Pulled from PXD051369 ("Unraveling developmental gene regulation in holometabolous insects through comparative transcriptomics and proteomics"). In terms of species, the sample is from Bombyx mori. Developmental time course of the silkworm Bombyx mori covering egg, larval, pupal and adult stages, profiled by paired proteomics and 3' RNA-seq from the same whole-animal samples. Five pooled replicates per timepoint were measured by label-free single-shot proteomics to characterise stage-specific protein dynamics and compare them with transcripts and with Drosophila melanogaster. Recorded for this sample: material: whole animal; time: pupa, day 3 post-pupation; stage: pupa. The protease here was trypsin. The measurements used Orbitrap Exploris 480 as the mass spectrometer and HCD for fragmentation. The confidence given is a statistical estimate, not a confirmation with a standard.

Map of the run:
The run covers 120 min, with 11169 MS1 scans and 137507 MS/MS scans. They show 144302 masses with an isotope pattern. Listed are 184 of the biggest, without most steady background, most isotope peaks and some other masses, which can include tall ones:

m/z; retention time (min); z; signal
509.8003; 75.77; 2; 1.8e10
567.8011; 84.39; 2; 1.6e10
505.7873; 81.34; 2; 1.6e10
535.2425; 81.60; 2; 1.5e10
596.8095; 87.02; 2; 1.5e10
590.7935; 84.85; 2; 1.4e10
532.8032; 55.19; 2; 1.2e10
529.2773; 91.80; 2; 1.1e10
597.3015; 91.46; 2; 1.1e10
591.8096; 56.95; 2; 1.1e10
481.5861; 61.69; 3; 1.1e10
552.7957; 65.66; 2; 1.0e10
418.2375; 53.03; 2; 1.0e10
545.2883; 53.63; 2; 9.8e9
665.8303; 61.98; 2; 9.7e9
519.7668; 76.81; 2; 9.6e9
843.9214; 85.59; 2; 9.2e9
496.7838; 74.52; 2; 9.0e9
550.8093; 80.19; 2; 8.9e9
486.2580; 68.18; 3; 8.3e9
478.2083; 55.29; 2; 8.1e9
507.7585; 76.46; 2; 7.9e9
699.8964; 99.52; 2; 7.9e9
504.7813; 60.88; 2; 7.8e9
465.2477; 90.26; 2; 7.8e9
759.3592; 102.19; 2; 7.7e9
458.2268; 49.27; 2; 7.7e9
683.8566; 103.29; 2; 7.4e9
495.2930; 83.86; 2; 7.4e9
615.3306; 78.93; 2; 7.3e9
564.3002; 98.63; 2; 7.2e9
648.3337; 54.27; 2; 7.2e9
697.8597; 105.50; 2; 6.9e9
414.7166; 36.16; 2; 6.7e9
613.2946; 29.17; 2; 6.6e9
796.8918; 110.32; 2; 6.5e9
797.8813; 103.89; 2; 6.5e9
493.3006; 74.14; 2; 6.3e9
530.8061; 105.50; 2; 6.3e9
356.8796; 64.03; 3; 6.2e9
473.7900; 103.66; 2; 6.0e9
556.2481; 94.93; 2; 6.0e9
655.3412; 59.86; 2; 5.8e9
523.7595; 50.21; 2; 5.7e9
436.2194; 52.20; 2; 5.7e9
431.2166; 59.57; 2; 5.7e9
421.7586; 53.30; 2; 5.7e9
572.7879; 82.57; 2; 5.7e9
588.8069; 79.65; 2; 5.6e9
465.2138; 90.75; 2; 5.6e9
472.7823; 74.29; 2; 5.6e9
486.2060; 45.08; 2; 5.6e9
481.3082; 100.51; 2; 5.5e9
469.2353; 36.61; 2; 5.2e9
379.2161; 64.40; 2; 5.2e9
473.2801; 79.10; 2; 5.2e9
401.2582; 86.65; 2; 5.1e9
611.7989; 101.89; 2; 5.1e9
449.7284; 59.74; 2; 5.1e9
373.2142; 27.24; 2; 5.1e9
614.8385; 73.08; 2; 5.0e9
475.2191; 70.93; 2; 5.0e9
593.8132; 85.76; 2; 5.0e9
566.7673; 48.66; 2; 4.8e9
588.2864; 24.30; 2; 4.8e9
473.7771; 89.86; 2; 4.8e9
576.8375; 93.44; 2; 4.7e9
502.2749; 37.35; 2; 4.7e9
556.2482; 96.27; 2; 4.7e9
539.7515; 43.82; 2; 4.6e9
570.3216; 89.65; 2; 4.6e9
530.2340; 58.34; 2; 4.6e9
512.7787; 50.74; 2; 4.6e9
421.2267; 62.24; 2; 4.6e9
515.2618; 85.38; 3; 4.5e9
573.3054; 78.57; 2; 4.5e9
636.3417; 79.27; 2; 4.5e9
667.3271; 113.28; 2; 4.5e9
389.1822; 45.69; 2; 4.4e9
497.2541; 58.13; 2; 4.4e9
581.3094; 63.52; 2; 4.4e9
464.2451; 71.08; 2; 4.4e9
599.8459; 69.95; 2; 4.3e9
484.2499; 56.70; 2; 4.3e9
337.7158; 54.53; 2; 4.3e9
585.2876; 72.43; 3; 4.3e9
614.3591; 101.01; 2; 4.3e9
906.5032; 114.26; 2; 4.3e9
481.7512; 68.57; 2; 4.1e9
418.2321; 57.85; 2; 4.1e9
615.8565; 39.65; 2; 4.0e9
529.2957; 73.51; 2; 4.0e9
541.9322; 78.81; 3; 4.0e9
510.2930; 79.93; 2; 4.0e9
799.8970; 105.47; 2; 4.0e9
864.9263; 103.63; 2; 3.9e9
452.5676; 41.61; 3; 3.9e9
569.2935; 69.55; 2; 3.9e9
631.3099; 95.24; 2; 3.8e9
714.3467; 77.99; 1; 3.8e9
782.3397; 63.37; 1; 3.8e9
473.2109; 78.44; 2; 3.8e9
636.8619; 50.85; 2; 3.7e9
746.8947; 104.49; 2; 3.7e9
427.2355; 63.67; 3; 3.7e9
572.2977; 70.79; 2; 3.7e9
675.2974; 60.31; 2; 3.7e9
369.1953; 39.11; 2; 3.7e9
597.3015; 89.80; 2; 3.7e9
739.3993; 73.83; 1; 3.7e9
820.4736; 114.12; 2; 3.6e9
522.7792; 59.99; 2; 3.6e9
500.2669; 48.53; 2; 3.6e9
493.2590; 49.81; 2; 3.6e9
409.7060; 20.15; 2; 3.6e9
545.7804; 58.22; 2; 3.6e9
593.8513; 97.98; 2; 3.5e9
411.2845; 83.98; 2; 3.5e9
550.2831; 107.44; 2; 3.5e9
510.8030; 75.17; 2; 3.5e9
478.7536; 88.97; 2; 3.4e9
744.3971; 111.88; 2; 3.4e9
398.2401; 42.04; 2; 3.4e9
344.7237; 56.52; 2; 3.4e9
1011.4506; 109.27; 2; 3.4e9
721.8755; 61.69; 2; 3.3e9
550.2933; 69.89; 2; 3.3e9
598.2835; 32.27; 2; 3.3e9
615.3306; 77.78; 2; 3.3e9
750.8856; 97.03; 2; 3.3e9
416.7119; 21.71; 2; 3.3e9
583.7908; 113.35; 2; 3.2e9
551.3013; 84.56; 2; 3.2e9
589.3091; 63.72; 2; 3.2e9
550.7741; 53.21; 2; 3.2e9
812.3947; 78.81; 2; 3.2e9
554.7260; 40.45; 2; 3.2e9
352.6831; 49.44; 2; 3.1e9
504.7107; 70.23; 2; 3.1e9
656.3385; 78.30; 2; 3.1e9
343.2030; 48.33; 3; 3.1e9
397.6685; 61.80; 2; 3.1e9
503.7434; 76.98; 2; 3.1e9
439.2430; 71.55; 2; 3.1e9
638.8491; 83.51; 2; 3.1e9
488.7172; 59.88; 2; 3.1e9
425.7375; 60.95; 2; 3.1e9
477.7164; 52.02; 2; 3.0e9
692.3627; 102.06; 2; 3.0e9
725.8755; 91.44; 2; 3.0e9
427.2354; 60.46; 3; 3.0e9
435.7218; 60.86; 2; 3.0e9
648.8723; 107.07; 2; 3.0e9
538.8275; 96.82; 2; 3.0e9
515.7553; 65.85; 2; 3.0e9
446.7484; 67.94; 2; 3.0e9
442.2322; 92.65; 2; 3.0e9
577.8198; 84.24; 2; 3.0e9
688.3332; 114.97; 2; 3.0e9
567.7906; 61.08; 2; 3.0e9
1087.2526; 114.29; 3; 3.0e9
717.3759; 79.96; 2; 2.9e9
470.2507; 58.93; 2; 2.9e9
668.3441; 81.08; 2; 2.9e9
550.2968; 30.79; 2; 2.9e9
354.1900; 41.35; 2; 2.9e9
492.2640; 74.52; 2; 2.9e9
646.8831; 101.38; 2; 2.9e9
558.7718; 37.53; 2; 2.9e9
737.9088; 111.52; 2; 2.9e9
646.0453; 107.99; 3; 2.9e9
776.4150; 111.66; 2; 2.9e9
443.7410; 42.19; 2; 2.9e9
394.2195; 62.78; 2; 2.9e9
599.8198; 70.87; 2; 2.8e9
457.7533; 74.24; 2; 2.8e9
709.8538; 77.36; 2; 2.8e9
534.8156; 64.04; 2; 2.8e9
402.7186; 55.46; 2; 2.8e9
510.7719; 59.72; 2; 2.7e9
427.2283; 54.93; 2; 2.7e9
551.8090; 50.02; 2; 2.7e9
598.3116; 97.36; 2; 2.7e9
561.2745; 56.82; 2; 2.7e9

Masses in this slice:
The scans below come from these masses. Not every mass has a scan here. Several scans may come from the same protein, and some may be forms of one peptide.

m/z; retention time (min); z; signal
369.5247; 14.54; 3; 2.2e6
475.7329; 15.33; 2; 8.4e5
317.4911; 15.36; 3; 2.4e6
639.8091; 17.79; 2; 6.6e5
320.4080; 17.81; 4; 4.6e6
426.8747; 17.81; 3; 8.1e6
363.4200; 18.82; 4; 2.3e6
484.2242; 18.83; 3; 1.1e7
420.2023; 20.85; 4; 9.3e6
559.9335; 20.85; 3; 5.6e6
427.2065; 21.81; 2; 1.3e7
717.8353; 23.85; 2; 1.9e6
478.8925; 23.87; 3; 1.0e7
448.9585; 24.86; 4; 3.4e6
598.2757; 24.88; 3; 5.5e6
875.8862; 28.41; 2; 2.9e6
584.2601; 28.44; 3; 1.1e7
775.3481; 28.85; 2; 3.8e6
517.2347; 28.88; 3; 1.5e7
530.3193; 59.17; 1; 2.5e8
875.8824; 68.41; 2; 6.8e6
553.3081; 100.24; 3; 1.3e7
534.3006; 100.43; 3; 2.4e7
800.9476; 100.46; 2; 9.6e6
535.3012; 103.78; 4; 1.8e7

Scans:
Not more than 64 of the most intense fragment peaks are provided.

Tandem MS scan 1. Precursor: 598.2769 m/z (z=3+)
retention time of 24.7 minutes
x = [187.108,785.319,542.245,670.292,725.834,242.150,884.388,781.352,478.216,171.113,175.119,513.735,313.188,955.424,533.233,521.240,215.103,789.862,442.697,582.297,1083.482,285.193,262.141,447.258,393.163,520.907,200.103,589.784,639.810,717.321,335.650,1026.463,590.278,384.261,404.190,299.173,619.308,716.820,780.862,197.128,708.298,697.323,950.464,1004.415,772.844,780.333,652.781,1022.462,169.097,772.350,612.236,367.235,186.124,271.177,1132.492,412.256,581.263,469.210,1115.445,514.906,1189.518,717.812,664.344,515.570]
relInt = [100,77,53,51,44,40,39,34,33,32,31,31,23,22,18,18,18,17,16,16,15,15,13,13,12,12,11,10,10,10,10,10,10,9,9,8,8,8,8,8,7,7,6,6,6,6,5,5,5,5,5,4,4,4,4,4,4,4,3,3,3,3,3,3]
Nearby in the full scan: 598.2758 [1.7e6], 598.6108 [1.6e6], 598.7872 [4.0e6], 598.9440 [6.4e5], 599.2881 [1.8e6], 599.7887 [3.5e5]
Plausible peptides:
1) DVQGDDGRPAYGDGKDK	0.99
From: Low molecular mass lipoprotein 3 (LP3, Q00802)
Peaks accounted for: a2 at 187.108; y14²⁺ at 725.834; y15-NH3²⁺ at 781.352; b2 at 215.103; y15²⁺ at 789.862; y11²⁺ at 582.297; y2 at 262.141; y4 at 447.258; y12²⁺ at 639.810; y14-NH3²⁺ at 717.321; y6 at 619.308; y15-H2O²⁺ at 780.862; y13²⁺ at 697.323; y9 at 950.464

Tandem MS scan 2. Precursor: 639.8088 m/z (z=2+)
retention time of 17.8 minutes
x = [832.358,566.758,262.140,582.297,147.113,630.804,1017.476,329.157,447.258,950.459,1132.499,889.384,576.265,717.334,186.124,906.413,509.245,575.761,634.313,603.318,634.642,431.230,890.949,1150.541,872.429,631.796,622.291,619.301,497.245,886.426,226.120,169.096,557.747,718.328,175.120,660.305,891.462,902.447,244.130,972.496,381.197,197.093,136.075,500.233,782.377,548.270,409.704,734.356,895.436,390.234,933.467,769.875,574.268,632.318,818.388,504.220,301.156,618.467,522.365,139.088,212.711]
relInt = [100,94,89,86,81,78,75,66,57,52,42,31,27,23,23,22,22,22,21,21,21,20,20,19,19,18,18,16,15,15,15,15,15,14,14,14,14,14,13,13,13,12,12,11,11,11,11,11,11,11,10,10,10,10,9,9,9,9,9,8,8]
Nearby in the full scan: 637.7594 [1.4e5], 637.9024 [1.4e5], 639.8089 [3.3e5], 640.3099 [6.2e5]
Against scan 1, the neutral mass is about 514.21 Da lighter. Shared peaks include that scan's y2, y4, y6, y9 and y11²⁺.
Plausible peptides:
1) DGRPAYGDGKDK	0.99
From: Low molecular mass lipoprotein 3 (LP3, Q00802)
Peaks accounted for: b8 at 832.358; b11²⁺ at 566.758; y2 at 262.140; y11²⁺ at 582.297; y1 at 147.113; precursor-H2O²⁺ at 630.804; b10 at 1017.476; b3 at 329.157; y4 at 447.258; y9 at 950.459; b11 at 1132.499; b9 at 889.384; b7 at 717.334; int. GK at 186.124; b10²⁺ at 509.245; y6 at 619.301; b5 at 497.245; int. PA at 169.096; b11-H2O²⁺ at 557.747; b6 at 660.305; y2-H2O at 244.130; Y immonium at 136.075; b10-H2O²⁺ at 500.233; y7 at 782.377; y3 at 390.234; a6 at 632.318; y6-H2O²⁺ at 301.156

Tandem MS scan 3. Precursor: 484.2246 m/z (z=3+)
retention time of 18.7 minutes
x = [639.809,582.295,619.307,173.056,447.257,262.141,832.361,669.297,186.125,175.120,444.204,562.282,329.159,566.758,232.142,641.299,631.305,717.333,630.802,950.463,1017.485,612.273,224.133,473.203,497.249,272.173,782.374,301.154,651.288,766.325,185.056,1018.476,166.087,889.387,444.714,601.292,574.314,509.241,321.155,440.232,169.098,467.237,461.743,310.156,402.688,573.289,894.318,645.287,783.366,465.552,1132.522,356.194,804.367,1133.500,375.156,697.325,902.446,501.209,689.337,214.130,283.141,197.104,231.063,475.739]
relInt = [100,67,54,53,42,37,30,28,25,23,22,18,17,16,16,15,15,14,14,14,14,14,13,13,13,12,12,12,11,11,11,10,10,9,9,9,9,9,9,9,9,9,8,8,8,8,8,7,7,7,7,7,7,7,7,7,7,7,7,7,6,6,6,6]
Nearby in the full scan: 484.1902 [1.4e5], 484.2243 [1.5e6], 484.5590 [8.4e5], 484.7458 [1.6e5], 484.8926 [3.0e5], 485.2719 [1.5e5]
Against scan 2, this peptide measures about 172.05 Da heavier. Shared peaks include scan 2's y2, y4, y6, y7, y9 and y11²⁺. Moved by the same mass: that scan's b3 to 501.209 (b5 here), b5 to 669.297 (b7 here), b6 to 832.361 (b8 here), b7 to 889.387 (b9 here), y3 to 562.282 (y5 here).
Plausible peptides:
1) GDDGRPAYGDGKDK	0.99
From: Low molecular mass lipoprotein 3 (LP3, Q00802)
Peaks accounted for: y12²⁺ at 639.809; y11²⁺ at 582.295; y6 at 619.307; b2 at 173.056; y4 at 447.257; y2 at 262.141; b8 at 832.361; b7 at 669.297; int. GK at 186.125; y5 at 562.282; int. DGR at 329.159; a7 at 641.299; y12-H2O²⁺ M+1 at 631.305; y12-H2O²⁺ at 630.802; y9 at 950.463; y4²⁺ at 224.133; y7 at 782.374; y6-H2O²⁺ at 301.154; b7-H2O at 651.288; b9 at 889.387; y6-H2O at 601.292; int. PA at 169.098; y6²⁺ at 310.156; y11-H2O²⁺ at 573.289; a8 at 804.367; y13²⁺ at 697.325; b5 at 501.209; int. GR at 214.130; int. DD at 231.063; y9²⁺ at 475.739

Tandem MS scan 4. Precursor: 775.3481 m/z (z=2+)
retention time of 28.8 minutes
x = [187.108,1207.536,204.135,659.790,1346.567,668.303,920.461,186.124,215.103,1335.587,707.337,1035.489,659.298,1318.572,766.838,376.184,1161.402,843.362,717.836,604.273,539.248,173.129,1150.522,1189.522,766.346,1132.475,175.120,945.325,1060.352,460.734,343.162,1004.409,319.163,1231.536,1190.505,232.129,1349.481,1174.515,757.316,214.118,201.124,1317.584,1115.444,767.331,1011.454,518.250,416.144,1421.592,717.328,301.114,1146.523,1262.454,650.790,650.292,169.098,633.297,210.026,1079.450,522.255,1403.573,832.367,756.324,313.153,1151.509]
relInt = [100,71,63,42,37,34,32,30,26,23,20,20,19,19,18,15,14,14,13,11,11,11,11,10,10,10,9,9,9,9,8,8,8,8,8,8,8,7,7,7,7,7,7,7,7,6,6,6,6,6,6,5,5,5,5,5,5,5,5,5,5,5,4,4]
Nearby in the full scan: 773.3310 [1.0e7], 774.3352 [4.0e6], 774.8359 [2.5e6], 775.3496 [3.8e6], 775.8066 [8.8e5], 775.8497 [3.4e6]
Compared with scan 1, this peptide measures about 243.13 Da lighter. Recurring here: scan 1's b2. Shifted by that mass, divided by the ion's charge: that scan's y4 to 204.135 (y2 here), y6 to 376.184 (y4 here), y9 to 707.337 (y7 here), y11²⁺ to 460.734 (y9²⁺ here), y12²⁺ to 518.250 (y10²⁺ here).
Plausible peptides:
1) DVQGDDGRPAYGDGK	0.99
From: Low molecular mass lipoprotein 3 (LP3, Q00802)
Peaks accounted for: a2 at 187.108; y12 at 1207.536; y2 at 204.135; y13-NH3²⁺ at 659.790; b13 at 1346.567; y13²⁺ at 668.303; y9 at 920.461; y2-H2O at 186.124; b2 at 215.103; y13 at 1335.587; y7 at 707.337; y10 at 1035.489; y13-H2O²⁺ at 659.298; y13-NH3 at 1318.572; precursor-NH3²⁺ at 766.838; y4 at 376.184; b8 at 843.362; y14²⁺ at 717.836; y12²⁺ at 604.273; y5 at 539.248; y11 at 1150.522; y12-H2O at 1189.522; precursor-H2O²⁺ at 766.346; y9²⁺ at 460.734; b3 at 343.162; y3 at 319.163; b12 at 1231.536; y12-NH3 at 1190.505; b11 at 1174.515; y13-H2O at 1317.584; b10 at 1011.454; y10²⁺ at 518.250; int. QGDD at 416.144; int. QGD at 301.114; a11 at 1146.523; int. PA at 169.098

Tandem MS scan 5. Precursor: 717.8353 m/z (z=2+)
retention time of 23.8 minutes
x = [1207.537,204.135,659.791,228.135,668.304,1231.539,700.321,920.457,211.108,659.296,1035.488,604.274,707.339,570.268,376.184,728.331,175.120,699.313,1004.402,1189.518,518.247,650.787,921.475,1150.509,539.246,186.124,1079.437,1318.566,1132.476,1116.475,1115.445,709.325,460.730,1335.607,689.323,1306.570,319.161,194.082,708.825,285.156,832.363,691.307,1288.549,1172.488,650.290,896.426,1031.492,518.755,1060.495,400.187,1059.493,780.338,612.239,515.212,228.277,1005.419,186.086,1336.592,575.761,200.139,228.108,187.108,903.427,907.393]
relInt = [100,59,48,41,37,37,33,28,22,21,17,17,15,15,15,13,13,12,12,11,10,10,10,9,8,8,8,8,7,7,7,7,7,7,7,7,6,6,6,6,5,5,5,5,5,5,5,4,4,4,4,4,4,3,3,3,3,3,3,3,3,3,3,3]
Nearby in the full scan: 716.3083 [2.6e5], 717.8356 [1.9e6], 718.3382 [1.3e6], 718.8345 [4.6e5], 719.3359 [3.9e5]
Compared with scan 4, the neutral mass is about 115.03 Da lighter. Recurring here: scan 4's y9²⁺, y10, y10²⁺, y11, y12, y12²⁺, y13 and y13²⁺. Shifted by that mass: that scan's b3 to 228.135 (b2 here), b8 to 728.331 (b7 here), b10 to 896.426 (b9 here), b11 to 1059.493 (b10 here), b13 to 1231.539 (b12 here).
Plausible peptides:
1) VQGDDGRPAYGDGK	0.99
From: Low molecular mass lipoprotein 3 (LP3, Q00802)
Peaks accounted for: y12 at 1207.537; y2 at 204.135; y13-NH3²⁺ at 659.791; b2 at 228.135; y13²⁺ at 668.304; b12 at 1231.539; y9 at 920.457; b2-NH3 at 211.108; y13-H2O²⁺ at 659.296; y10 at 1035.488; y12²⁺ at 604.274; y7 at 707.339; y4 at 376.184; b7 at 728.331; y12-H2O at 1189.518; y10²⁺ at 518.247; y11 at 1150.509; y5 at 539.246; y2-H2O at 186.124; y13-NH3 at 1318.566; precursor-NH3²⁺ at 709.325; y9²⁺ at 460.730; y13 at 1335.607; y7-H2O at 689.323; y3 at 319.161; precursor-H2O²⁺ at 708.825; b3 at 285.156; b13 at 1288.549; b9 at 896.426; a10 at 1031.492; b10 M+1 at 1060.495; b4 at 400.187; b10 at 1059.493; b5 at 515.212; y11²⁺ at 575.761; a2 at 200.139; y2-NH3 at 187.108; y9-NH3 at 903.427

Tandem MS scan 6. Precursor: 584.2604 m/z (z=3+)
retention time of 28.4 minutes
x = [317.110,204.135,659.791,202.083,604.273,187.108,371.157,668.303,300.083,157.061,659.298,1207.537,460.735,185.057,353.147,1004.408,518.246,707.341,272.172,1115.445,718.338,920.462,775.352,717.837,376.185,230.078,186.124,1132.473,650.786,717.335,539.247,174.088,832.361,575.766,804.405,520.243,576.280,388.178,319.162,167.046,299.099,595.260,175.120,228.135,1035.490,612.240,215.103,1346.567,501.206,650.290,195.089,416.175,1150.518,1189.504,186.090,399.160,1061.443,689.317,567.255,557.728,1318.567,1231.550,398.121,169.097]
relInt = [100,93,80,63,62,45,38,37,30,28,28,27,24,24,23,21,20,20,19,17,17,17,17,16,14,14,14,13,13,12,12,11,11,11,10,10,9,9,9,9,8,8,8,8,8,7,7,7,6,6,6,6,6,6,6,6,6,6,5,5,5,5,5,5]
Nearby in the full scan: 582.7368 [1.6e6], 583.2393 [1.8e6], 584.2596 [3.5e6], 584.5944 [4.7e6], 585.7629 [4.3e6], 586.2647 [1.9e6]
Compared with scan 4, the neutral mass is about 201.08 Da heavier. Shared peaks include scan 4's y9²⁺, y10, y10²⁺, y11, y12, y12²⁺, y13²⁺ and y14²⁺. Shifted by that mass: that scan's b2 to 416.175 (b4 here).
Plausible peptides:
1) SNDVQGDDGRPAYGDGK	0.99
From: Low molecular mass lipoprotein 3 (LP3, Q00802)
Peaks accounted for: b3 at 317.110; y2 at 204.135; y13-NH3²⁺ at 659.791; b2 at 202.083; y12²⁺ at 604.273; y2-NH3 at 187.108; y13²⁺ at 668.303; b3-NH3 at 300.083; y13-H2O²⁺ at 659.298; y12 at 1207.537; y9²⁺ at 460.735; b2-NH3 at 185.057; y10²⁺ at 518.246; y7 at 707.341; y14²⁺ M+1 at 718.338; y9 at 920.462; y15²⁺ at 775.352; y14²⁺ at 717.837; y4 at 376.185; int. ND at 230.078; y2-H2O at 186.124; y5 at 539.247; a2 at 174.088; y11²⁺ at 575.766; y3 at 319.162; b3-H2O at 299.099; int. VQ at 228.135; y10 at 1035.490; int. DV at 215.103; b4 at 416.175; y11 at 1150.518; y13-NH3 at 1318.567; int. PA at 169.097

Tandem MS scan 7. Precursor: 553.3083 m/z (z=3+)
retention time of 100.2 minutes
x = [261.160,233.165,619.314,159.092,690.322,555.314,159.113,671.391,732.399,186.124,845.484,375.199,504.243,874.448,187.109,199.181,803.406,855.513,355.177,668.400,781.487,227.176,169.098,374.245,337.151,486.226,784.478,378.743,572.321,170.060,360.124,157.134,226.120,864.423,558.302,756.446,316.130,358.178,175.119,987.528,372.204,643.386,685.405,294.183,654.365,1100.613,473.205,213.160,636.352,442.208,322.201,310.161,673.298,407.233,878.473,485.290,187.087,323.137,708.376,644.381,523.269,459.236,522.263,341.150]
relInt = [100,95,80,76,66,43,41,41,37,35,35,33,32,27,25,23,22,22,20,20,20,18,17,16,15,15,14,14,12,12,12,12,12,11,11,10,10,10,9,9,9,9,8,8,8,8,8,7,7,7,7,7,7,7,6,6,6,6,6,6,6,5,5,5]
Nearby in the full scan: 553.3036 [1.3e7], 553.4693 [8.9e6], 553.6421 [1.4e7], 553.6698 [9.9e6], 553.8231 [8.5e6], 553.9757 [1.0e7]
Plausible peptides:
1) VSWK[Carbamidomethyl]LIALWENNK	0.65
2) [Carbamidomethyl]-VSWKLIALWENNK	0.05
Positional isomers that this scan does not fully resolve.
From: Low molecular mass lipoprotein 3 (LP3, Q00802) (or a close relative), if the peptide is right
Peaks accounted for under the best match: y2 at 261.160; W immonium at 159.092; y5 at 690.322; a2 at 159.113; b5 at 671.391; y3 at 375.199; y4 at 504.243; y7 at 874.448; b2 at 187.109; int. LI-CO at 199.181; y6 at 803.406; b7 at 855.513; b3-H2O at 355.177; int. LI at 227.176; b2-H2O at 169.098; y5-NH3²⁺ at 337.151; b6 at 784.478; int. SWK[Carbamidomethyl]L at 572.321; b4 at 558.302; int. WE at 316.130; y3-NH3 at 358.178; y8 at 987.528; int. WK[Carbamidomethyl] at 372.204; b5-NH3 at 654.365; y9 at 1100.613; y5-NH3 at 673.298; int. WK[Carbamidomethyl]L at 485.290; int. SWK[Carbamidomethyl] at 459.236

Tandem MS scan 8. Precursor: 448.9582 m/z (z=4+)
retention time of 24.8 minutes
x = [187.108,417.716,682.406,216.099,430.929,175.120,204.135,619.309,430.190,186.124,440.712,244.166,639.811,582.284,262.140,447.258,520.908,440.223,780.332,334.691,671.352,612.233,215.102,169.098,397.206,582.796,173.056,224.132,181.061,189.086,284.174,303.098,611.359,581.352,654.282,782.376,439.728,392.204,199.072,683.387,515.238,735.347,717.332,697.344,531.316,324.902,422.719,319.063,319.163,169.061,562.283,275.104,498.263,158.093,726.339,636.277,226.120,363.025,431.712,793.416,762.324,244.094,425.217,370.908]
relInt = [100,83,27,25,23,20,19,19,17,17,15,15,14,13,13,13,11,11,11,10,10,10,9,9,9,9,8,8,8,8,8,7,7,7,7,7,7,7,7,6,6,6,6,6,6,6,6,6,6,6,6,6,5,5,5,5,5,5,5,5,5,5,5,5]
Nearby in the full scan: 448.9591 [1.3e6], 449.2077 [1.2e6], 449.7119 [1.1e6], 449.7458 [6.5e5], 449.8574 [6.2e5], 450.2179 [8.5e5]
The same neutral mass as scan 1, in a different charge state and at about the same time. Shared peaks include that scan's b2, y2, y4, y6, y11²⁺ and y12²⁺.
Plausible peptides:
1) DVQGDDGRPAYGDGKDK	0.99
From: Low molecular mass lipoprotein 3 (LP3, Q00802)
Peaks accounted for: a2 at 187.108; y6 at 619.309; y12²⁺ at 639.811; y11²⁺ at 582.284; y2 at 262.140; y4 at 447.258; b6-H2O at 612.233; b2 at 215.102; y4²⁺ at 224.132; y7 at 782.376; y5 at 562.283

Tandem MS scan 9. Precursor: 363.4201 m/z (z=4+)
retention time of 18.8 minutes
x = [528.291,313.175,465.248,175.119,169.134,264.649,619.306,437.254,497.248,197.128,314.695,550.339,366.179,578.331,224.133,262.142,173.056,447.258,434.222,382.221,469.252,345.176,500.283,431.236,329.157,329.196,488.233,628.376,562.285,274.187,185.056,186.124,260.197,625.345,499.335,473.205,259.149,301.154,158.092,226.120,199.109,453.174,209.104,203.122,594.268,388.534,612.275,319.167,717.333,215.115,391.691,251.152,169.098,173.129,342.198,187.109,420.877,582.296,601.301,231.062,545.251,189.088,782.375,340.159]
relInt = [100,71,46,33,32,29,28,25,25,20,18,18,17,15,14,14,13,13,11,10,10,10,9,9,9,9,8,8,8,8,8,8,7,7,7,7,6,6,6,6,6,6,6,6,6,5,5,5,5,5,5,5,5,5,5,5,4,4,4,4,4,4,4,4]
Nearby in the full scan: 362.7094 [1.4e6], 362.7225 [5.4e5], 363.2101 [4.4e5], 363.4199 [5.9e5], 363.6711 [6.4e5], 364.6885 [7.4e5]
Same neutral mass as scan 3, in a different charge state and at about the same time. Recurring here: scan 3's b2, y2, y4, y4²⁺, y5, y6, y7 and y11²⁺.
Plausible peptides:
1) GDDGRPAYGDGKDK	0.99
From: Low molecular mass lipoprotein 3 (LP3, Q00802)
Peaks accounted for: y6 at 619.306; y4²⁺ at 224.133; y2 at 262.142; b2 at 173.056; y4 at 447.258; y5 at 562.285; y6-H2O²⁺ at 301.154; y11³⁺ at 388.534; y7²⁺ at 391.691; y3-NH3²⁺ at 187.109; y11²⁺ at 582.296; y6-H2O at 601.301; y7 at 782.375

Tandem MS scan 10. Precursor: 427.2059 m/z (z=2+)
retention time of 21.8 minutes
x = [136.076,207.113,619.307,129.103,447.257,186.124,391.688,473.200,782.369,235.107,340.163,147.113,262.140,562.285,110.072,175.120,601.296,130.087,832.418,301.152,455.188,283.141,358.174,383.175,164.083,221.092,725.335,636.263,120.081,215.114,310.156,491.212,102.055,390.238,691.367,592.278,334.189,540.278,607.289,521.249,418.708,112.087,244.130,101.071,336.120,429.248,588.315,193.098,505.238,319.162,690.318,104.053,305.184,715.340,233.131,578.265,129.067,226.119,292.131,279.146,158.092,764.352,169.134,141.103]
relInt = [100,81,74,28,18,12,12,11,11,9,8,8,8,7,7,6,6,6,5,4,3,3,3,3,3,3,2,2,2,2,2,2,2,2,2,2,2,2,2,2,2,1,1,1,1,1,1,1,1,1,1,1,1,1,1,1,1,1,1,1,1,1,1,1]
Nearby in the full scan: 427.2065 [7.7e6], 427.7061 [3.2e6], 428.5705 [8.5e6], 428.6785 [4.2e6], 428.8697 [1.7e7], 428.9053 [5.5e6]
Compared with scan 2, this peptide measures about 425.21 Da lighter. Recurring here: scan 2's y1, y2, y3, y4, y6 and y7. Shifted by that mass: that scan's b7 to 292.131 (b3 here), b10 to 592.278 (b6 here).
Plausible peptides:
1) AYGDGKDK	0.99
From: Low molecular mass lipoprotein 3 (LP3, Q00802)
Peaks accounted for: Y immonium at 136.076; a2 at 207.113; y6 at 619.307; y1-H2O at 129.103; y4 at 447.257; int. GK at 186.124; y7²⁺ at 391.688; y7 at 782.369; b2 at 235.107; y1 at 147.113; y2 at 262.140; y5 at 562.285; y6-H2O at 601.296; y1-NH3 at 130.087; y6-H2O²⁺ at 301.152; int. GDGK at 358.174; y7-NH3²⁺ at 383.175; int. YG at 221.092; y6²⁺ at 310.156; y3 at 390.238; b6 at 592.278; y2-H2O at 244.130; int. YGD at 336.120; y4-H2O at 429.248; int. YG-CO at 193.098; b3 at 292.131

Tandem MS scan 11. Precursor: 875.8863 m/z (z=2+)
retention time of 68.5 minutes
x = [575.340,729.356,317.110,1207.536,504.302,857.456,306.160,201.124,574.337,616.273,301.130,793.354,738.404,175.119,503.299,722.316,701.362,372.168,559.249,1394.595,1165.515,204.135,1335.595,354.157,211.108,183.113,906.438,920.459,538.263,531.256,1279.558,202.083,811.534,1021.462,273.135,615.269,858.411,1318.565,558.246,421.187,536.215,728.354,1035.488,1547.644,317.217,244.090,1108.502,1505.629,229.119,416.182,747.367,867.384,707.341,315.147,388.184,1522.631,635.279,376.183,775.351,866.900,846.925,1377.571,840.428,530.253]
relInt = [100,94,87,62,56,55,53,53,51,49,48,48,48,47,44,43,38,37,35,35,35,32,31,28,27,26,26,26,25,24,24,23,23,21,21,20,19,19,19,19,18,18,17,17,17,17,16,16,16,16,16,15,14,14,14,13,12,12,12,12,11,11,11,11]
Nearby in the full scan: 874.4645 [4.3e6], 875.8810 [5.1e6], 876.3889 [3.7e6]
Same neutral mass as scan 6, in a different charge state, but 40 min later. Recurring here: scan 6's b4, y2, y4, y7, y9, y10, y12 and y15²⁺.
Plausible peptides:
1) SNDVQGDDGRPAYGDGK	0.99
From: Low molecular mass lipoprotein 3 (LP3, Q00802)
Peaks accounted for: b3 at 317.110; y12 at 1207.536; y2 at 204.135; y13 at 1335.595; y9 at 920.459; b2 at 202.083; y13-NH3 at 1318.565; y10 at 1035.488; b15 at 1547.644; b4 at 416.182; y7 at 707.341; a4 at 388.184; y4 at 376.183; y15²⁺ at 775.351

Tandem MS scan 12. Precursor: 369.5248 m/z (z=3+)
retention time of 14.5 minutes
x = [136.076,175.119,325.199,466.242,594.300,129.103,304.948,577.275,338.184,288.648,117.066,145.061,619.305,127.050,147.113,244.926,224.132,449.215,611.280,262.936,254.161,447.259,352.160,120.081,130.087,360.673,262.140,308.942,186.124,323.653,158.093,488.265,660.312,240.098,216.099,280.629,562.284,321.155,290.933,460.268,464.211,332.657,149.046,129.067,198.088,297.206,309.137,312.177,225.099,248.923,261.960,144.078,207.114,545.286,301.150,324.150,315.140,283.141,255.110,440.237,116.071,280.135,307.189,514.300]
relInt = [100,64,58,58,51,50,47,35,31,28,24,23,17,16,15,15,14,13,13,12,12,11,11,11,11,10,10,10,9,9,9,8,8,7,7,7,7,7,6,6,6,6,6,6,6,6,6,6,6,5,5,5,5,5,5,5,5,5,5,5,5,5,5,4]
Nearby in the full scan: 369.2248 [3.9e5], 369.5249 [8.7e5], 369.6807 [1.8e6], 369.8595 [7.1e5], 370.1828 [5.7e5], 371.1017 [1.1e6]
Compared with scan 2, this peptide measures about 172.05 Da lighter. Shared peaks include scan 2's y1, y2, y4 and y6. Shifted by that mass: that scan's b5 to 325.199 (b3 here), b6 to 488.265 (b4 here), b7 to 545.286 (b5 here), b8 to 660.312 (b6 here).
Plausible peptides:
1) RPAYGDGKDK	0.99
From: Low molecular mass lipoprotein 3 (LP3, Q00802)
Peaks accounted for: Y immonium at 136.076; b3 at 325.199; y1-H2O at 129.103; y6 at 619.305; y1 at 147.113; y4²⁺ at 224.132; b2 at 254.161; y4 at 447.259; y1-NH3 at 130.087; y2 at 262.140; b4 at 488.265; b6 at 660.312; y5 at 562.284; a4 at 460.268; a3 at 297.206; b5 at 545.286; y6-H2O²⁺ at 301.150; b3-H2O at 307.189

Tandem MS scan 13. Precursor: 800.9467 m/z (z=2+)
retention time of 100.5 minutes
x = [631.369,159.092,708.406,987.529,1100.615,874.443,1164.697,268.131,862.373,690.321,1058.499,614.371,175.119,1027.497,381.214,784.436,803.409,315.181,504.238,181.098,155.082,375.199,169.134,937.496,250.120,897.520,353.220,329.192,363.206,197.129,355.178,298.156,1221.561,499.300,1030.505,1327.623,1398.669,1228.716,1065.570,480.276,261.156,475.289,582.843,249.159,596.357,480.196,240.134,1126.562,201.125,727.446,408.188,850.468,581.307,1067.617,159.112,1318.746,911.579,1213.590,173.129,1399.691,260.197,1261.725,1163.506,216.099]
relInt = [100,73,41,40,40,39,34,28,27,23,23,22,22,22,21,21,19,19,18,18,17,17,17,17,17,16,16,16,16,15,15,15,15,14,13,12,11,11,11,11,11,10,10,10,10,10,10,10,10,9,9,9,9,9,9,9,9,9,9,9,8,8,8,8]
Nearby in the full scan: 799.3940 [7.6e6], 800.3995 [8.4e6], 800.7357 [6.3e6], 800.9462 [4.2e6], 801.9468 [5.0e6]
Plausible peptides:
1) VSWKLIALWENNK	0.99
From: Low molecular mass lipoprotein 3 (LP3, Q00802) (or a close relative)
Peaks accounted for: W immonium at 159.092; y8 at 987.529; y9 at 1100.615; y7 at 874.443; y5 at 690.321; b5 at 614.371; y6 at 803.409; y4 at 504.238; y3 at 375.199; b3-H2O at 355.178; y10 at 1228.716; y2 at 261.156; b5-H2O at 596.357; b6 at 727.446; a2 at 159.112; b8 at 911.579
Apparently also in the isolation window: GEPGPPGLLGIDGLPGR/2 at m/z 801.44, with y1 at 175.119; y3 at 329.192; y5 at 499.300; y8 at 784.436; y9 at 897.520; y11 at 1067.617; y13 at 1261.725; y14 at 1318.746

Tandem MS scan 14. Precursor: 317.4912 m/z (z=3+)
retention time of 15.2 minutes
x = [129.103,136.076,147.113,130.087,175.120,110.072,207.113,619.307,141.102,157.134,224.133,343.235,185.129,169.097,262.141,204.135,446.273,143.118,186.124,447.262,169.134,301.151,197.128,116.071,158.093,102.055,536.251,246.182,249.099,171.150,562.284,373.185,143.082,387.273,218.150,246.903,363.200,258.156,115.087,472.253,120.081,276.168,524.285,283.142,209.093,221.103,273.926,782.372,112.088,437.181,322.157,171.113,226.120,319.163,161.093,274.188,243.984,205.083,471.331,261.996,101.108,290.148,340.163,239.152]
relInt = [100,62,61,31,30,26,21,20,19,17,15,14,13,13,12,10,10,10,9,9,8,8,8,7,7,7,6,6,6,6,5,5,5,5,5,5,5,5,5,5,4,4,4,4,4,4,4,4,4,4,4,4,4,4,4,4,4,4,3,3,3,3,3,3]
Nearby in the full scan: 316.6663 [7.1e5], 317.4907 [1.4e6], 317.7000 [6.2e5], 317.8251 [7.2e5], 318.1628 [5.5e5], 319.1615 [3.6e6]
Compared with scan 10, this peptide measures about 97.05 Da heavier. The peaks in common include scan 10's y1, y2, y4, y5, y6 and y7.
Plausible peptides:
1) PAYGDGKDK	0.95
From: Low molecular mass lipoprotein 3 (LP3, Q00802)
Peaks accounted for: y1-H2O at 129.103; Y immonium at 136.076; y1 at 147.113; y1-NH3 at 130.087; y6 at 619.307; a2 at 141.102; y4²⁺ at 224.133; b2 at 169.097; y2 at 262.141; y4 at 447.262; y6-H2O²⁺ at 301.151; y5 at 562.284; y7 at 782.372; K immonium at 101.108

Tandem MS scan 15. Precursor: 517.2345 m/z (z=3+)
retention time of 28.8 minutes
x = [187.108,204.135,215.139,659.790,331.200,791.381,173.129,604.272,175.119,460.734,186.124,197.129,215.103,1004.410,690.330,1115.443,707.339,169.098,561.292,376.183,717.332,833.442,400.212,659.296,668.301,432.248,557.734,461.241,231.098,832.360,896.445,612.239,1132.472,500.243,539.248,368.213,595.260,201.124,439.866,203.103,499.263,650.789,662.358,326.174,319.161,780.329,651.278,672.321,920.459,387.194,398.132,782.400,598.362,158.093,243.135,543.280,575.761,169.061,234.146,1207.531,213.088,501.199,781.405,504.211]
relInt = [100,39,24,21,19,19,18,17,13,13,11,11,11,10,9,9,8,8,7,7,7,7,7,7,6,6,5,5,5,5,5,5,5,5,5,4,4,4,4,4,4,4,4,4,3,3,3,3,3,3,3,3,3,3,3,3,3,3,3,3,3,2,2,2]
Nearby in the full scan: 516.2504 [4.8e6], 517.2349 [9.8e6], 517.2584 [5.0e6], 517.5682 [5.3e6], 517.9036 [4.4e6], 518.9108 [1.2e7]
The same neutral mass as scan 4, at another charge and at about the same time. The peaks in common include scan 4's y4, y5, y7, y9, y9²⁺, y12, y12²⁺ and y13²⁺.
Plausible peptides:
1) DVQGDDGRPAYGDGK	0.99
From: Low molecular mass lipoprotein 3 (LP3, Q00802)
Peaks accounted for: a2 at 187.108; y2 at 204.135; y13-NH3²⁺ at 659.790; y12²⁺ at 604.272; y9²⁺ at 460.734; y2-H2O at 186.124; b2 at 215.103; y7 at 707.339; int. PA at 169.098; y4 at 376.183; y13-H2O²⁺ at 659.296; y13²⁺ at 668.301; y5 at 539.248; y3 at 319.161; y9 at 920.459; y11²⁺ at 575.761; y12 at 1207.531; int. PAYGD at 504.211

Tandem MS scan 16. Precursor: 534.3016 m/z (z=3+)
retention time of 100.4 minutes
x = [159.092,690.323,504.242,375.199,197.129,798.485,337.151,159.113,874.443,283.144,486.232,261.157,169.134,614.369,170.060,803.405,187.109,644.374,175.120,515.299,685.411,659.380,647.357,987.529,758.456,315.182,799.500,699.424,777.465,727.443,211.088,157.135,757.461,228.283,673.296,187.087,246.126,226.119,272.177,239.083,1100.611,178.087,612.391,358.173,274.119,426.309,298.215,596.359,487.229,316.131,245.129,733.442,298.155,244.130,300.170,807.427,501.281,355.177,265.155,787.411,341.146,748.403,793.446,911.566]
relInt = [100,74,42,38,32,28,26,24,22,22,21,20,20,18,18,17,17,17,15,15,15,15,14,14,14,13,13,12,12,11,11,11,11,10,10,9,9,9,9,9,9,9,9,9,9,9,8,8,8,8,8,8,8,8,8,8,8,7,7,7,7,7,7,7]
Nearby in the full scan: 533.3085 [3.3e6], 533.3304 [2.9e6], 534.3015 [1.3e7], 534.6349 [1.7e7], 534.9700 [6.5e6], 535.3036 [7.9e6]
The same neutral mass as scan 13, in a different charge state and at about the same time. The peaks in common include scan 13's y2, y3, y4, y5, y6, y7, y8 and y9.
Plausible peptides:
1) VSWKLIALWENNK	0.99
From: Low molecular mass lipoprotein 3 (LP3, Q00802) (or a close relative)
Peaks accounted for: W immonium at 159.092; y5 at 690.323; y4 at 504.242; y3 at 375.199; b7 at 798.485; y5-NH3²⁺ at 337.151; a2 at 159.113; y7 at 874.443; y4-H2O at 486.232; y2 at 261.157; b5 at 614.369; y6 at 803.405; b2 at 187.109; int. SWKL at 515.299; y8 at 987.529; int. WK at 315.182; b6 at 727.443; y5-NH3 at 673.296; int. SW-CO at 246.126; int. LW-CO at 272.177; y9 at 1100.611; y3-NH3 at 358.173; int. SW at 274.119; int. KLIA at 426.309; int. LIA at 298.215; b5-H2O at 596.359; int. WE at 316.131; y2-NH3 at 244.130; int. LW at 300.170; b4 at 501.281; b3-H2O at 355.177; b8 at 911.566

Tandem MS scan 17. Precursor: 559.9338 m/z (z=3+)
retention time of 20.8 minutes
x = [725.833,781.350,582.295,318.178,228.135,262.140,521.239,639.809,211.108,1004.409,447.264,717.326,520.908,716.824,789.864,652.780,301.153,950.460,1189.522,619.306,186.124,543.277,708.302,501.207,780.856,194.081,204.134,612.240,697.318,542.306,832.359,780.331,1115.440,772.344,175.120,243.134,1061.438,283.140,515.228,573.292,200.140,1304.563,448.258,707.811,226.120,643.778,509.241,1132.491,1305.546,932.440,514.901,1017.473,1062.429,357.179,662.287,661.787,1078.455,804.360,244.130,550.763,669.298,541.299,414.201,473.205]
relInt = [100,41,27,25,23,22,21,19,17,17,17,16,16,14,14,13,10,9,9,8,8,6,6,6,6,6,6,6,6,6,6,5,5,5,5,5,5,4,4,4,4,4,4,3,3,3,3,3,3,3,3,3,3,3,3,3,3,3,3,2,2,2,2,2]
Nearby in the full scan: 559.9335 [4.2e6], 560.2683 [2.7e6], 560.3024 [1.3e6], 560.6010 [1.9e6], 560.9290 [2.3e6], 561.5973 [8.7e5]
Compared with scan 8, this peptide measures about 115.02 Da lighter. The peaks in common include that scan's y2, y6, y11²⁺ and y12²⁺.
Plausible peptides:
1) VQGDDGRPAYGDGKDK	0.99
From: Low molecular mass lipoprotein 3 (LP3, Q00802)
Peaks accounted for: y14²⁺ at 725.833; y15-NH3²⁺ at 781.350; y11²⁺ at 582.295; b2 at 228.135; y2 at 262.140; b10-H2O²⁺ at 521.239; y12²⁺ at 639.809; b2-NH3 at 211.108; y14-NH3²⁺ at 717.326; y14-H2O²⁺ at 716.824; y15²⁺ at 789.864; y6-H2O²⁺ at 301.153; y9 at 950.460; y6 at 619.306; int. GK at 186.124; y15-H2O²⁺ at 780.856; y13²⁺ at 697.318; y11-H2O²⁺ at 573.292; a2 at 200.140; y9-H2O at 932.440; y2-H2O at 244.130

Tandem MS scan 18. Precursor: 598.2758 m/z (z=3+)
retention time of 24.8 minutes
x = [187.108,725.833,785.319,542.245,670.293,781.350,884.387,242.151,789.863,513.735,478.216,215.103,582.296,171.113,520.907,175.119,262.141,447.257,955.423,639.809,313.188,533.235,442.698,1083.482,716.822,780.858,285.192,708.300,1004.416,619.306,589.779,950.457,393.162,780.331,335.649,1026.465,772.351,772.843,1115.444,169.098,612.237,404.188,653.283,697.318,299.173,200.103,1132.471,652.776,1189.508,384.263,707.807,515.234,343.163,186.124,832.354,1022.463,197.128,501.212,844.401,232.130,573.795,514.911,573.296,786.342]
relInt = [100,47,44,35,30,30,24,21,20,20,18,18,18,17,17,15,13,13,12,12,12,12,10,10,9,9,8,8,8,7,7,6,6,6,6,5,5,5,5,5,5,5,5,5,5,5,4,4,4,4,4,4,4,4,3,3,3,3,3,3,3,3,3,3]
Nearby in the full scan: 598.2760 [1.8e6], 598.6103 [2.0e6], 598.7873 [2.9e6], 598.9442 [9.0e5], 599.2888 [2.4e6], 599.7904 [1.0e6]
Same neutral mass as scan 8, in a different charge state and at about the same time. Shared peaks include scan 8's b2, y2, y4, y6, y11²⁺ and y12²⁺.
Plausible peptides:
1) DVQGDDGRPAYGDGKDK	0.99
From: Low molecular mass lipoprotein 3 (LP3, Q00802)
Peaks accounted for: a2 at 187.108; y14²⁺ at 725.833; y15-NH3²⁺ at 781.350; y15²⁺ at 789.863; b2 at 215.103; y11²⁺ at 582.296; y2 at 262.141; y4 at 447.257; y12²⁺ at 639.809; y14-H2O²⁺ at 716.822; y15-H2O²⁺ at 780.858; y6 at 619.306; y9 at 950.457; int. PA at 169.098; y13²⁺ at 697.318; b3 at 343.163; int. GK at 186.124; y11-H2O²⁺ M+1 at 573.795; y11-H2O²⁺ at 573.296

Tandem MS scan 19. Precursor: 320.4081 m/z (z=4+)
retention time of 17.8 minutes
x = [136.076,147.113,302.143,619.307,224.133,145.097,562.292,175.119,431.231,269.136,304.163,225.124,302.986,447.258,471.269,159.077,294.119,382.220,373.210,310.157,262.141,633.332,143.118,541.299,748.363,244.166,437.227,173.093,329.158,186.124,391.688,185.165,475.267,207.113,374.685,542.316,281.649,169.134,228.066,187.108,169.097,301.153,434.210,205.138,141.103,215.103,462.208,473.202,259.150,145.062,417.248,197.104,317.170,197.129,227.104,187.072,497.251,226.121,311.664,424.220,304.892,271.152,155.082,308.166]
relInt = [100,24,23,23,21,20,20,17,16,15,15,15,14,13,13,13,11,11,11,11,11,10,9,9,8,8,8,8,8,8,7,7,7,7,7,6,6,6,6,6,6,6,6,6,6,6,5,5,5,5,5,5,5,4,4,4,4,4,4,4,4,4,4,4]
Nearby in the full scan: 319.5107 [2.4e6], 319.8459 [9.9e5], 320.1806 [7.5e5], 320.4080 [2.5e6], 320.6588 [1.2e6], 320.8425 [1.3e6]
Same neutral mass as scan 2, at another charge and at about the same time. Recurring here: scan 2's b3, b5, y1, y2, y4 and y6.
Plausible peptides:
1) DGRPAYGDGKDK	0.99
From: Low molecular mass lipoprotein 3 (LP3, Q00802)
Peaks accounted for: Y immonium at 136.076; y1 at 147.113; y6 at 619.307; y4²⁺ at 224.133; y4 at 447.258; int. GRPA at 382.220; y3-NH3 at 373.210; y6²⁺ at 310.157; y2 at 262.141; b3 at 329.158; int. GK at 186.124; y7²⁺ at 391.688; y5²⁺ at 281.649; y3-NH3²⁺ at 187.108; int. PA at 169.097; y6-H2O²⁺ at 301.153; int. PA-CO at 141.103; a2 at 145.062; b5 at 497.251

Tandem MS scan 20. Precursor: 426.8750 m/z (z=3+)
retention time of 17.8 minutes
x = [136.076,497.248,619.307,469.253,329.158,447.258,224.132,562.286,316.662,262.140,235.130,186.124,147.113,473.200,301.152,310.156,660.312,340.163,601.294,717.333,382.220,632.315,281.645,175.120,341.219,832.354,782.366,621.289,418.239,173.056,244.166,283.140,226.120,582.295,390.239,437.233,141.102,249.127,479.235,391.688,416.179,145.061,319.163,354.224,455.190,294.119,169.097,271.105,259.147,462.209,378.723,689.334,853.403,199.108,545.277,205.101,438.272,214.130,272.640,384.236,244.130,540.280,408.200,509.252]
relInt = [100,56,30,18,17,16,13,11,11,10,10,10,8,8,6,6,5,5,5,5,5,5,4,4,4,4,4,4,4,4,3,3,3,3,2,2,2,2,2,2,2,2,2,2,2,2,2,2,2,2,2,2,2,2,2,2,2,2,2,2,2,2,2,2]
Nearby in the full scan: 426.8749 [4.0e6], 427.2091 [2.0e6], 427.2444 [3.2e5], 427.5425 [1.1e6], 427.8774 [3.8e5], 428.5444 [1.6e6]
The same neutral mass as scan 2, in a different charge state and at about the same time. The peaks in common include scan 2's b8, y1, y2, y3, y4, y6, y7 and y11²⁺.
Plausible peptides:
1) DGRPAYGDGKDK	0.99
From: Low molecular mass lipoprotein 3 (LP3, Q00802)
Peaks accounted for: Y immonium at 136.076; b5 at 497.248; y6 at 619.307; a5 at 469.253; b3 at 329.158; y4 at 447.258; y4²⁺ at 224.132; y5 at 562.286; y2 at 262.140; int. GK at 186.124; y1 at 147.113; y6-H2O²⁺ at 301.152; y6²⁺ at 310.156; b6 at 660.312; y6-H2O at 601.294; b7 at 717.333; int. GRPA at 382.220; a6 at 632.315; y5²⁺ at 281.645; b8 at 832.354; y7 at 782.366; b2 at 173.056; y11²⁺ at 582.295; y3 at 390.239; int. PA-CO at 141.102; b5²⁺ at 249.127; b5-H2O at 479.235; y7²⁺ at 391.688; int. DGKD at 416.179; a2 at 145.061; int. PA at 169.097; a7 at 689.334; y8 at 853.403; y10-NH3²⁺ at 545.277; int. GR at 214.130; y5-H2O²⁺ at 272.640; y2-H2O at 244.130; b4-H2O at 408.200

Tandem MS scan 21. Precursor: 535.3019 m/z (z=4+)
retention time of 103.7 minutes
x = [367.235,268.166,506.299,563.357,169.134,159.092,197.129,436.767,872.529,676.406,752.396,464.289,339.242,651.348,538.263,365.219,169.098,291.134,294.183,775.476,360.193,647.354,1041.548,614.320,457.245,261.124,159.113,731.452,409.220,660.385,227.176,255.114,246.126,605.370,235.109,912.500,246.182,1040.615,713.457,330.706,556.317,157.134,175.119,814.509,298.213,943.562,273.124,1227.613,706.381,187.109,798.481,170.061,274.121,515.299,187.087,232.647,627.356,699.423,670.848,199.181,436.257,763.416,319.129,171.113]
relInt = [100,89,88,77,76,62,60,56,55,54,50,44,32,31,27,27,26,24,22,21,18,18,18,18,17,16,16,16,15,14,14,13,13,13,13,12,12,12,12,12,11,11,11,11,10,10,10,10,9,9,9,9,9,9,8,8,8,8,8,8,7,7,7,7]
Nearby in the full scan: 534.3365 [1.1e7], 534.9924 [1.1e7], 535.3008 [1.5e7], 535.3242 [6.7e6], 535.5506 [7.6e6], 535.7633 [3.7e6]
Against scan 16, the neutral mass is about 537.30 Da heavier. Shared peaks include that scan's b2 and b7. Moved by the same mass: scan 16's y3 to 912.500 (y7 here), y4 to 1041.548 (y8 here), y5 to 1227.613 (y9 here).
Plausible peptides:
1) VSWKLIALWENNKVYFK	0.99
From: Low molecular mass lipoprotein 3 (LP3, Q00802) (or a close relative)
Peaks accounted for: W immonium at 159.092; b2-H2O at 169.098; y2 at 294.183; y8 at 1041.548; y9²⁺ at 614.320; y3 at 457.245; a2 at 159.113; y7 at 912.500; y4 at 556.317; y9 at 1227.613; y11²⁺ at 706.381; b2 at 187.109; b7 at 798.481; y10²⁺ at 670.848

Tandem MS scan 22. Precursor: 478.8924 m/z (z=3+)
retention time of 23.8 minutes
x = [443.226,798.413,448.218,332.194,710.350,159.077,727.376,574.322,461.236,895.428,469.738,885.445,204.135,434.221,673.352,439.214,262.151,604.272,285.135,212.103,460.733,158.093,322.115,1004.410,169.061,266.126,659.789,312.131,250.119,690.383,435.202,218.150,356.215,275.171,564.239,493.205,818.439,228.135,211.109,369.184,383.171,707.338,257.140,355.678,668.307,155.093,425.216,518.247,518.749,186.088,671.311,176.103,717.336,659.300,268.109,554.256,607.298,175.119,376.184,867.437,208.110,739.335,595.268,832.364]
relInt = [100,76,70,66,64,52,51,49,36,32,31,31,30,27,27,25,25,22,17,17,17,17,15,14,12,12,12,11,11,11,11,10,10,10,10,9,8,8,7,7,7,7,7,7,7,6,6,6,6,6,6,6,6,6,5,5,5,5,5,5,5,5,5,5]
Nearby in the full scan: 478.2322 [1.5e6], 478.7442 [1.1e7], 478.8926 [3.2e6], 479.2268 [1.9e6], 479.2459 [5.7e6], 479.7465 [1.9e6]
Same neutral mass as scan 5, in a different charge state and at about the same time. The peaks in common include scan 5's b2, y2, y4, y7, y9²⁺, y10²⁺, y12²⁺ and y13²⁺.
Plausible peptides:
1) VQGDDGRPAYGDGK	0.90
From: Low molecular mass lipoprotein 3 (LP3, Q00802)
Peaks accounted for: y2 at 204.135; y12²⁺ at 604.272; y9²⁺ at 460.733; y13-NH3²⁺ at 659.789; b2 at 228.135; b2-NH3 at 211.109; y7 at 707.338; y13²⁺ at 668.307; y10²⁺ at 518.247; y10²⁺ M+1 at 518.749; y13-H2O²⁺ at 659.300; y4 at 376.184; y12-H2O²⁺ at 595.268

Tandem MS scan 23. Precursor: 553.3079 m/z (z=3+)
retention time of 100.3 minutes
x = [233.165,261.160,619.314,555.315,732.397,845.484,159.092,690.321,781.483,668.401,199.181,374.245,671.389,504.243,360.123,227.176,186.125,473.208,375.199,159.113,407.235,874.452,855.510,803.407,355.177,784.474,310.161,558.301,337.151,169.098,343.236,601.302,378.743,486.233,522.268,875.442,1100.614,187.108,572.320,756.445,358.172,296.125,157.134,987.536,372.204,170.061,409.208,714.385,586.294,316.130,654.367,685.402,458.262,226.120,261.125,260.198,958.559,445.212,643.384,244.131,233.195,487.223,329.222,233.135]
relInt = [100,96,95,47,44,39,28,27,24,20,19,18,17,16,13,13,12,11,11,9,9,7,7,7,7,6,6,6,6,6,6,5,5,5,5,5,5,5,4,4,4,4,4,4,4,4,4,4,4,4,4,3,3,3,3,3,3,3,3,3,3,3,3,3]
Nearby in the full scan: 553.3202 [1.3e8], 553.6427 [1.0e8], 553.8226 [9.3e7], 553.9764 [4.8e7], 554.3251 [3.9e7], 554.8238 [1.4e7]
Compared with scan 16, this peptide measures about 57.02 Da heavier. Recurring here: that scan's b2, y3, y4, y5, y6, y7, y8 and y9. Shifted by that mass: that scan's b4 to 558.301, b5 to 671.389, b6 to 784.474, b7 to 855.510.
Plausible peptides:
1) VSWK[Carbamidomethyl]LIALWENNK	0.70
2) [Carbamidomethyl]-VSWKLIALWENNK	0.05
Positional isomers that this scan does not fully resolve.
From: Low molecular mass lipoprotein 3 (LP3, Q00802) (or a close relative), if the peptide is right
Peaks accounted for under the best match: W immonium at 159.092; y5 at 690.321; b5 at 671.389; y4 at 504.243; y3 at 375.199; a2 at 159.113; y7 at 874.452; b7 at 855.510; y6 at 803.407; b3-H2O at 355.177; b6 at 784.474; b4 at 558.301; y5-NH3²⁺ at 337.151; b2-H2O at 169.098; y4-H2O at 486.233; y9 at 1100.614; b2 at 187.108; int. SWK[Carbamidomethyl]L at 572.320; y3-NH3 at 358.172; y8 at 987.536; b5-NH3 at 654.367; y2-NH3 at 244.131

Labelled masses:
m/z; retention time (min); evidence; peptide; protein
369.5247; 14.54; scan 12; RPAYGDGKDK; LP3
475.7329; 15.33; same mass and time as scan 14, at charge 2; PAYGDGKDK; LP3
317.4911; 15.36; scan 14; PAYGDGKDK; LP3
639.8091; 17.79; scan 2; DGRPAYGDGKDK; LP3
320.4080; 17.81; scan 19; DGRPAYGDGKDK; LP3
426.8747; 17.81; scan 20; DGRPAYGDGKDK; LP3
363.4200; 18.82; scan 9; GDDGRPAYGDGKDK; LP3
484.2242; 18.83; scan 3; GDDGRPAYGDGKDK; LP3
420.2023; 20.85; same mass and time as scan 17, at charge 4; VQGDDGRPAYGDGKDK; LP3
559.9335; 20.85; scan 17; VQGDDGRPAYGDGKDK; LP3
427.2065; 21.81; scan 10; AYGDGKDK; LP3
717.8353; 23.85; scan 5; VQGDDGRPAYGDGK; LP3
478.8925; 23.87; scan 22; VQGDDGRPAYGDGK; LP3
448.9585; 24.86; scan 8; DVQGDDGRPAYGDGKDK; LP3
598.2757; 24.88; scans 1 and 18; DVQGDDGRPAYGDGKDK; LP3
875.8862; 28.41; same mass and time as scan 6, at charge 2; SNDVQGDDGRPAYGDGK; LP3
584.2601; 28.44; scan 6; SNDVQGDDGRPAYGDGK; LP3
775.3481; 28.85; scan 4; DVQGDDGRPAYGDGK; LP3
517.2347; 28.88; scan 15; DVQGDDGRPAYGDGK; LP3
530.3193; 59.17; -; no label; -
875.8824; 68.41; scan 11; SNDVQGDDGRPAYGDGK; LP3
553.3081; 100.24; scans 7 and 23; VSWK[Carbamidomethyl]LIALWENNK (uncertain); LP3 (or a close relative), if the peptide is right
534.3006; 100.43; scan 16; VSWKLIALWENNK; LP3 (or a close relative)
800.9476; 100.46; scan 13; VSWKLIALWENNK; LP3 (or a close relative)
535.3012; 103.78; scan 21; VSWKLIALWENNKVYFK; LP3 (or a close relative)

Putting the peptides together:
- Scans 1, 2, 3, 4, 5, 6, 8, 9, 10, 11, 12, 13, 14, 15, 16, 17, 18, 19, 20, 21 and 22: 12 peptides of Low molecular mass lipoprotein 3 (LP3, Q00802). These scans cover residues 121-139 and 144-160 of its 256 residues. 2 of the peptides could also come from a close relative. Scans 7 and 23 may belong here too.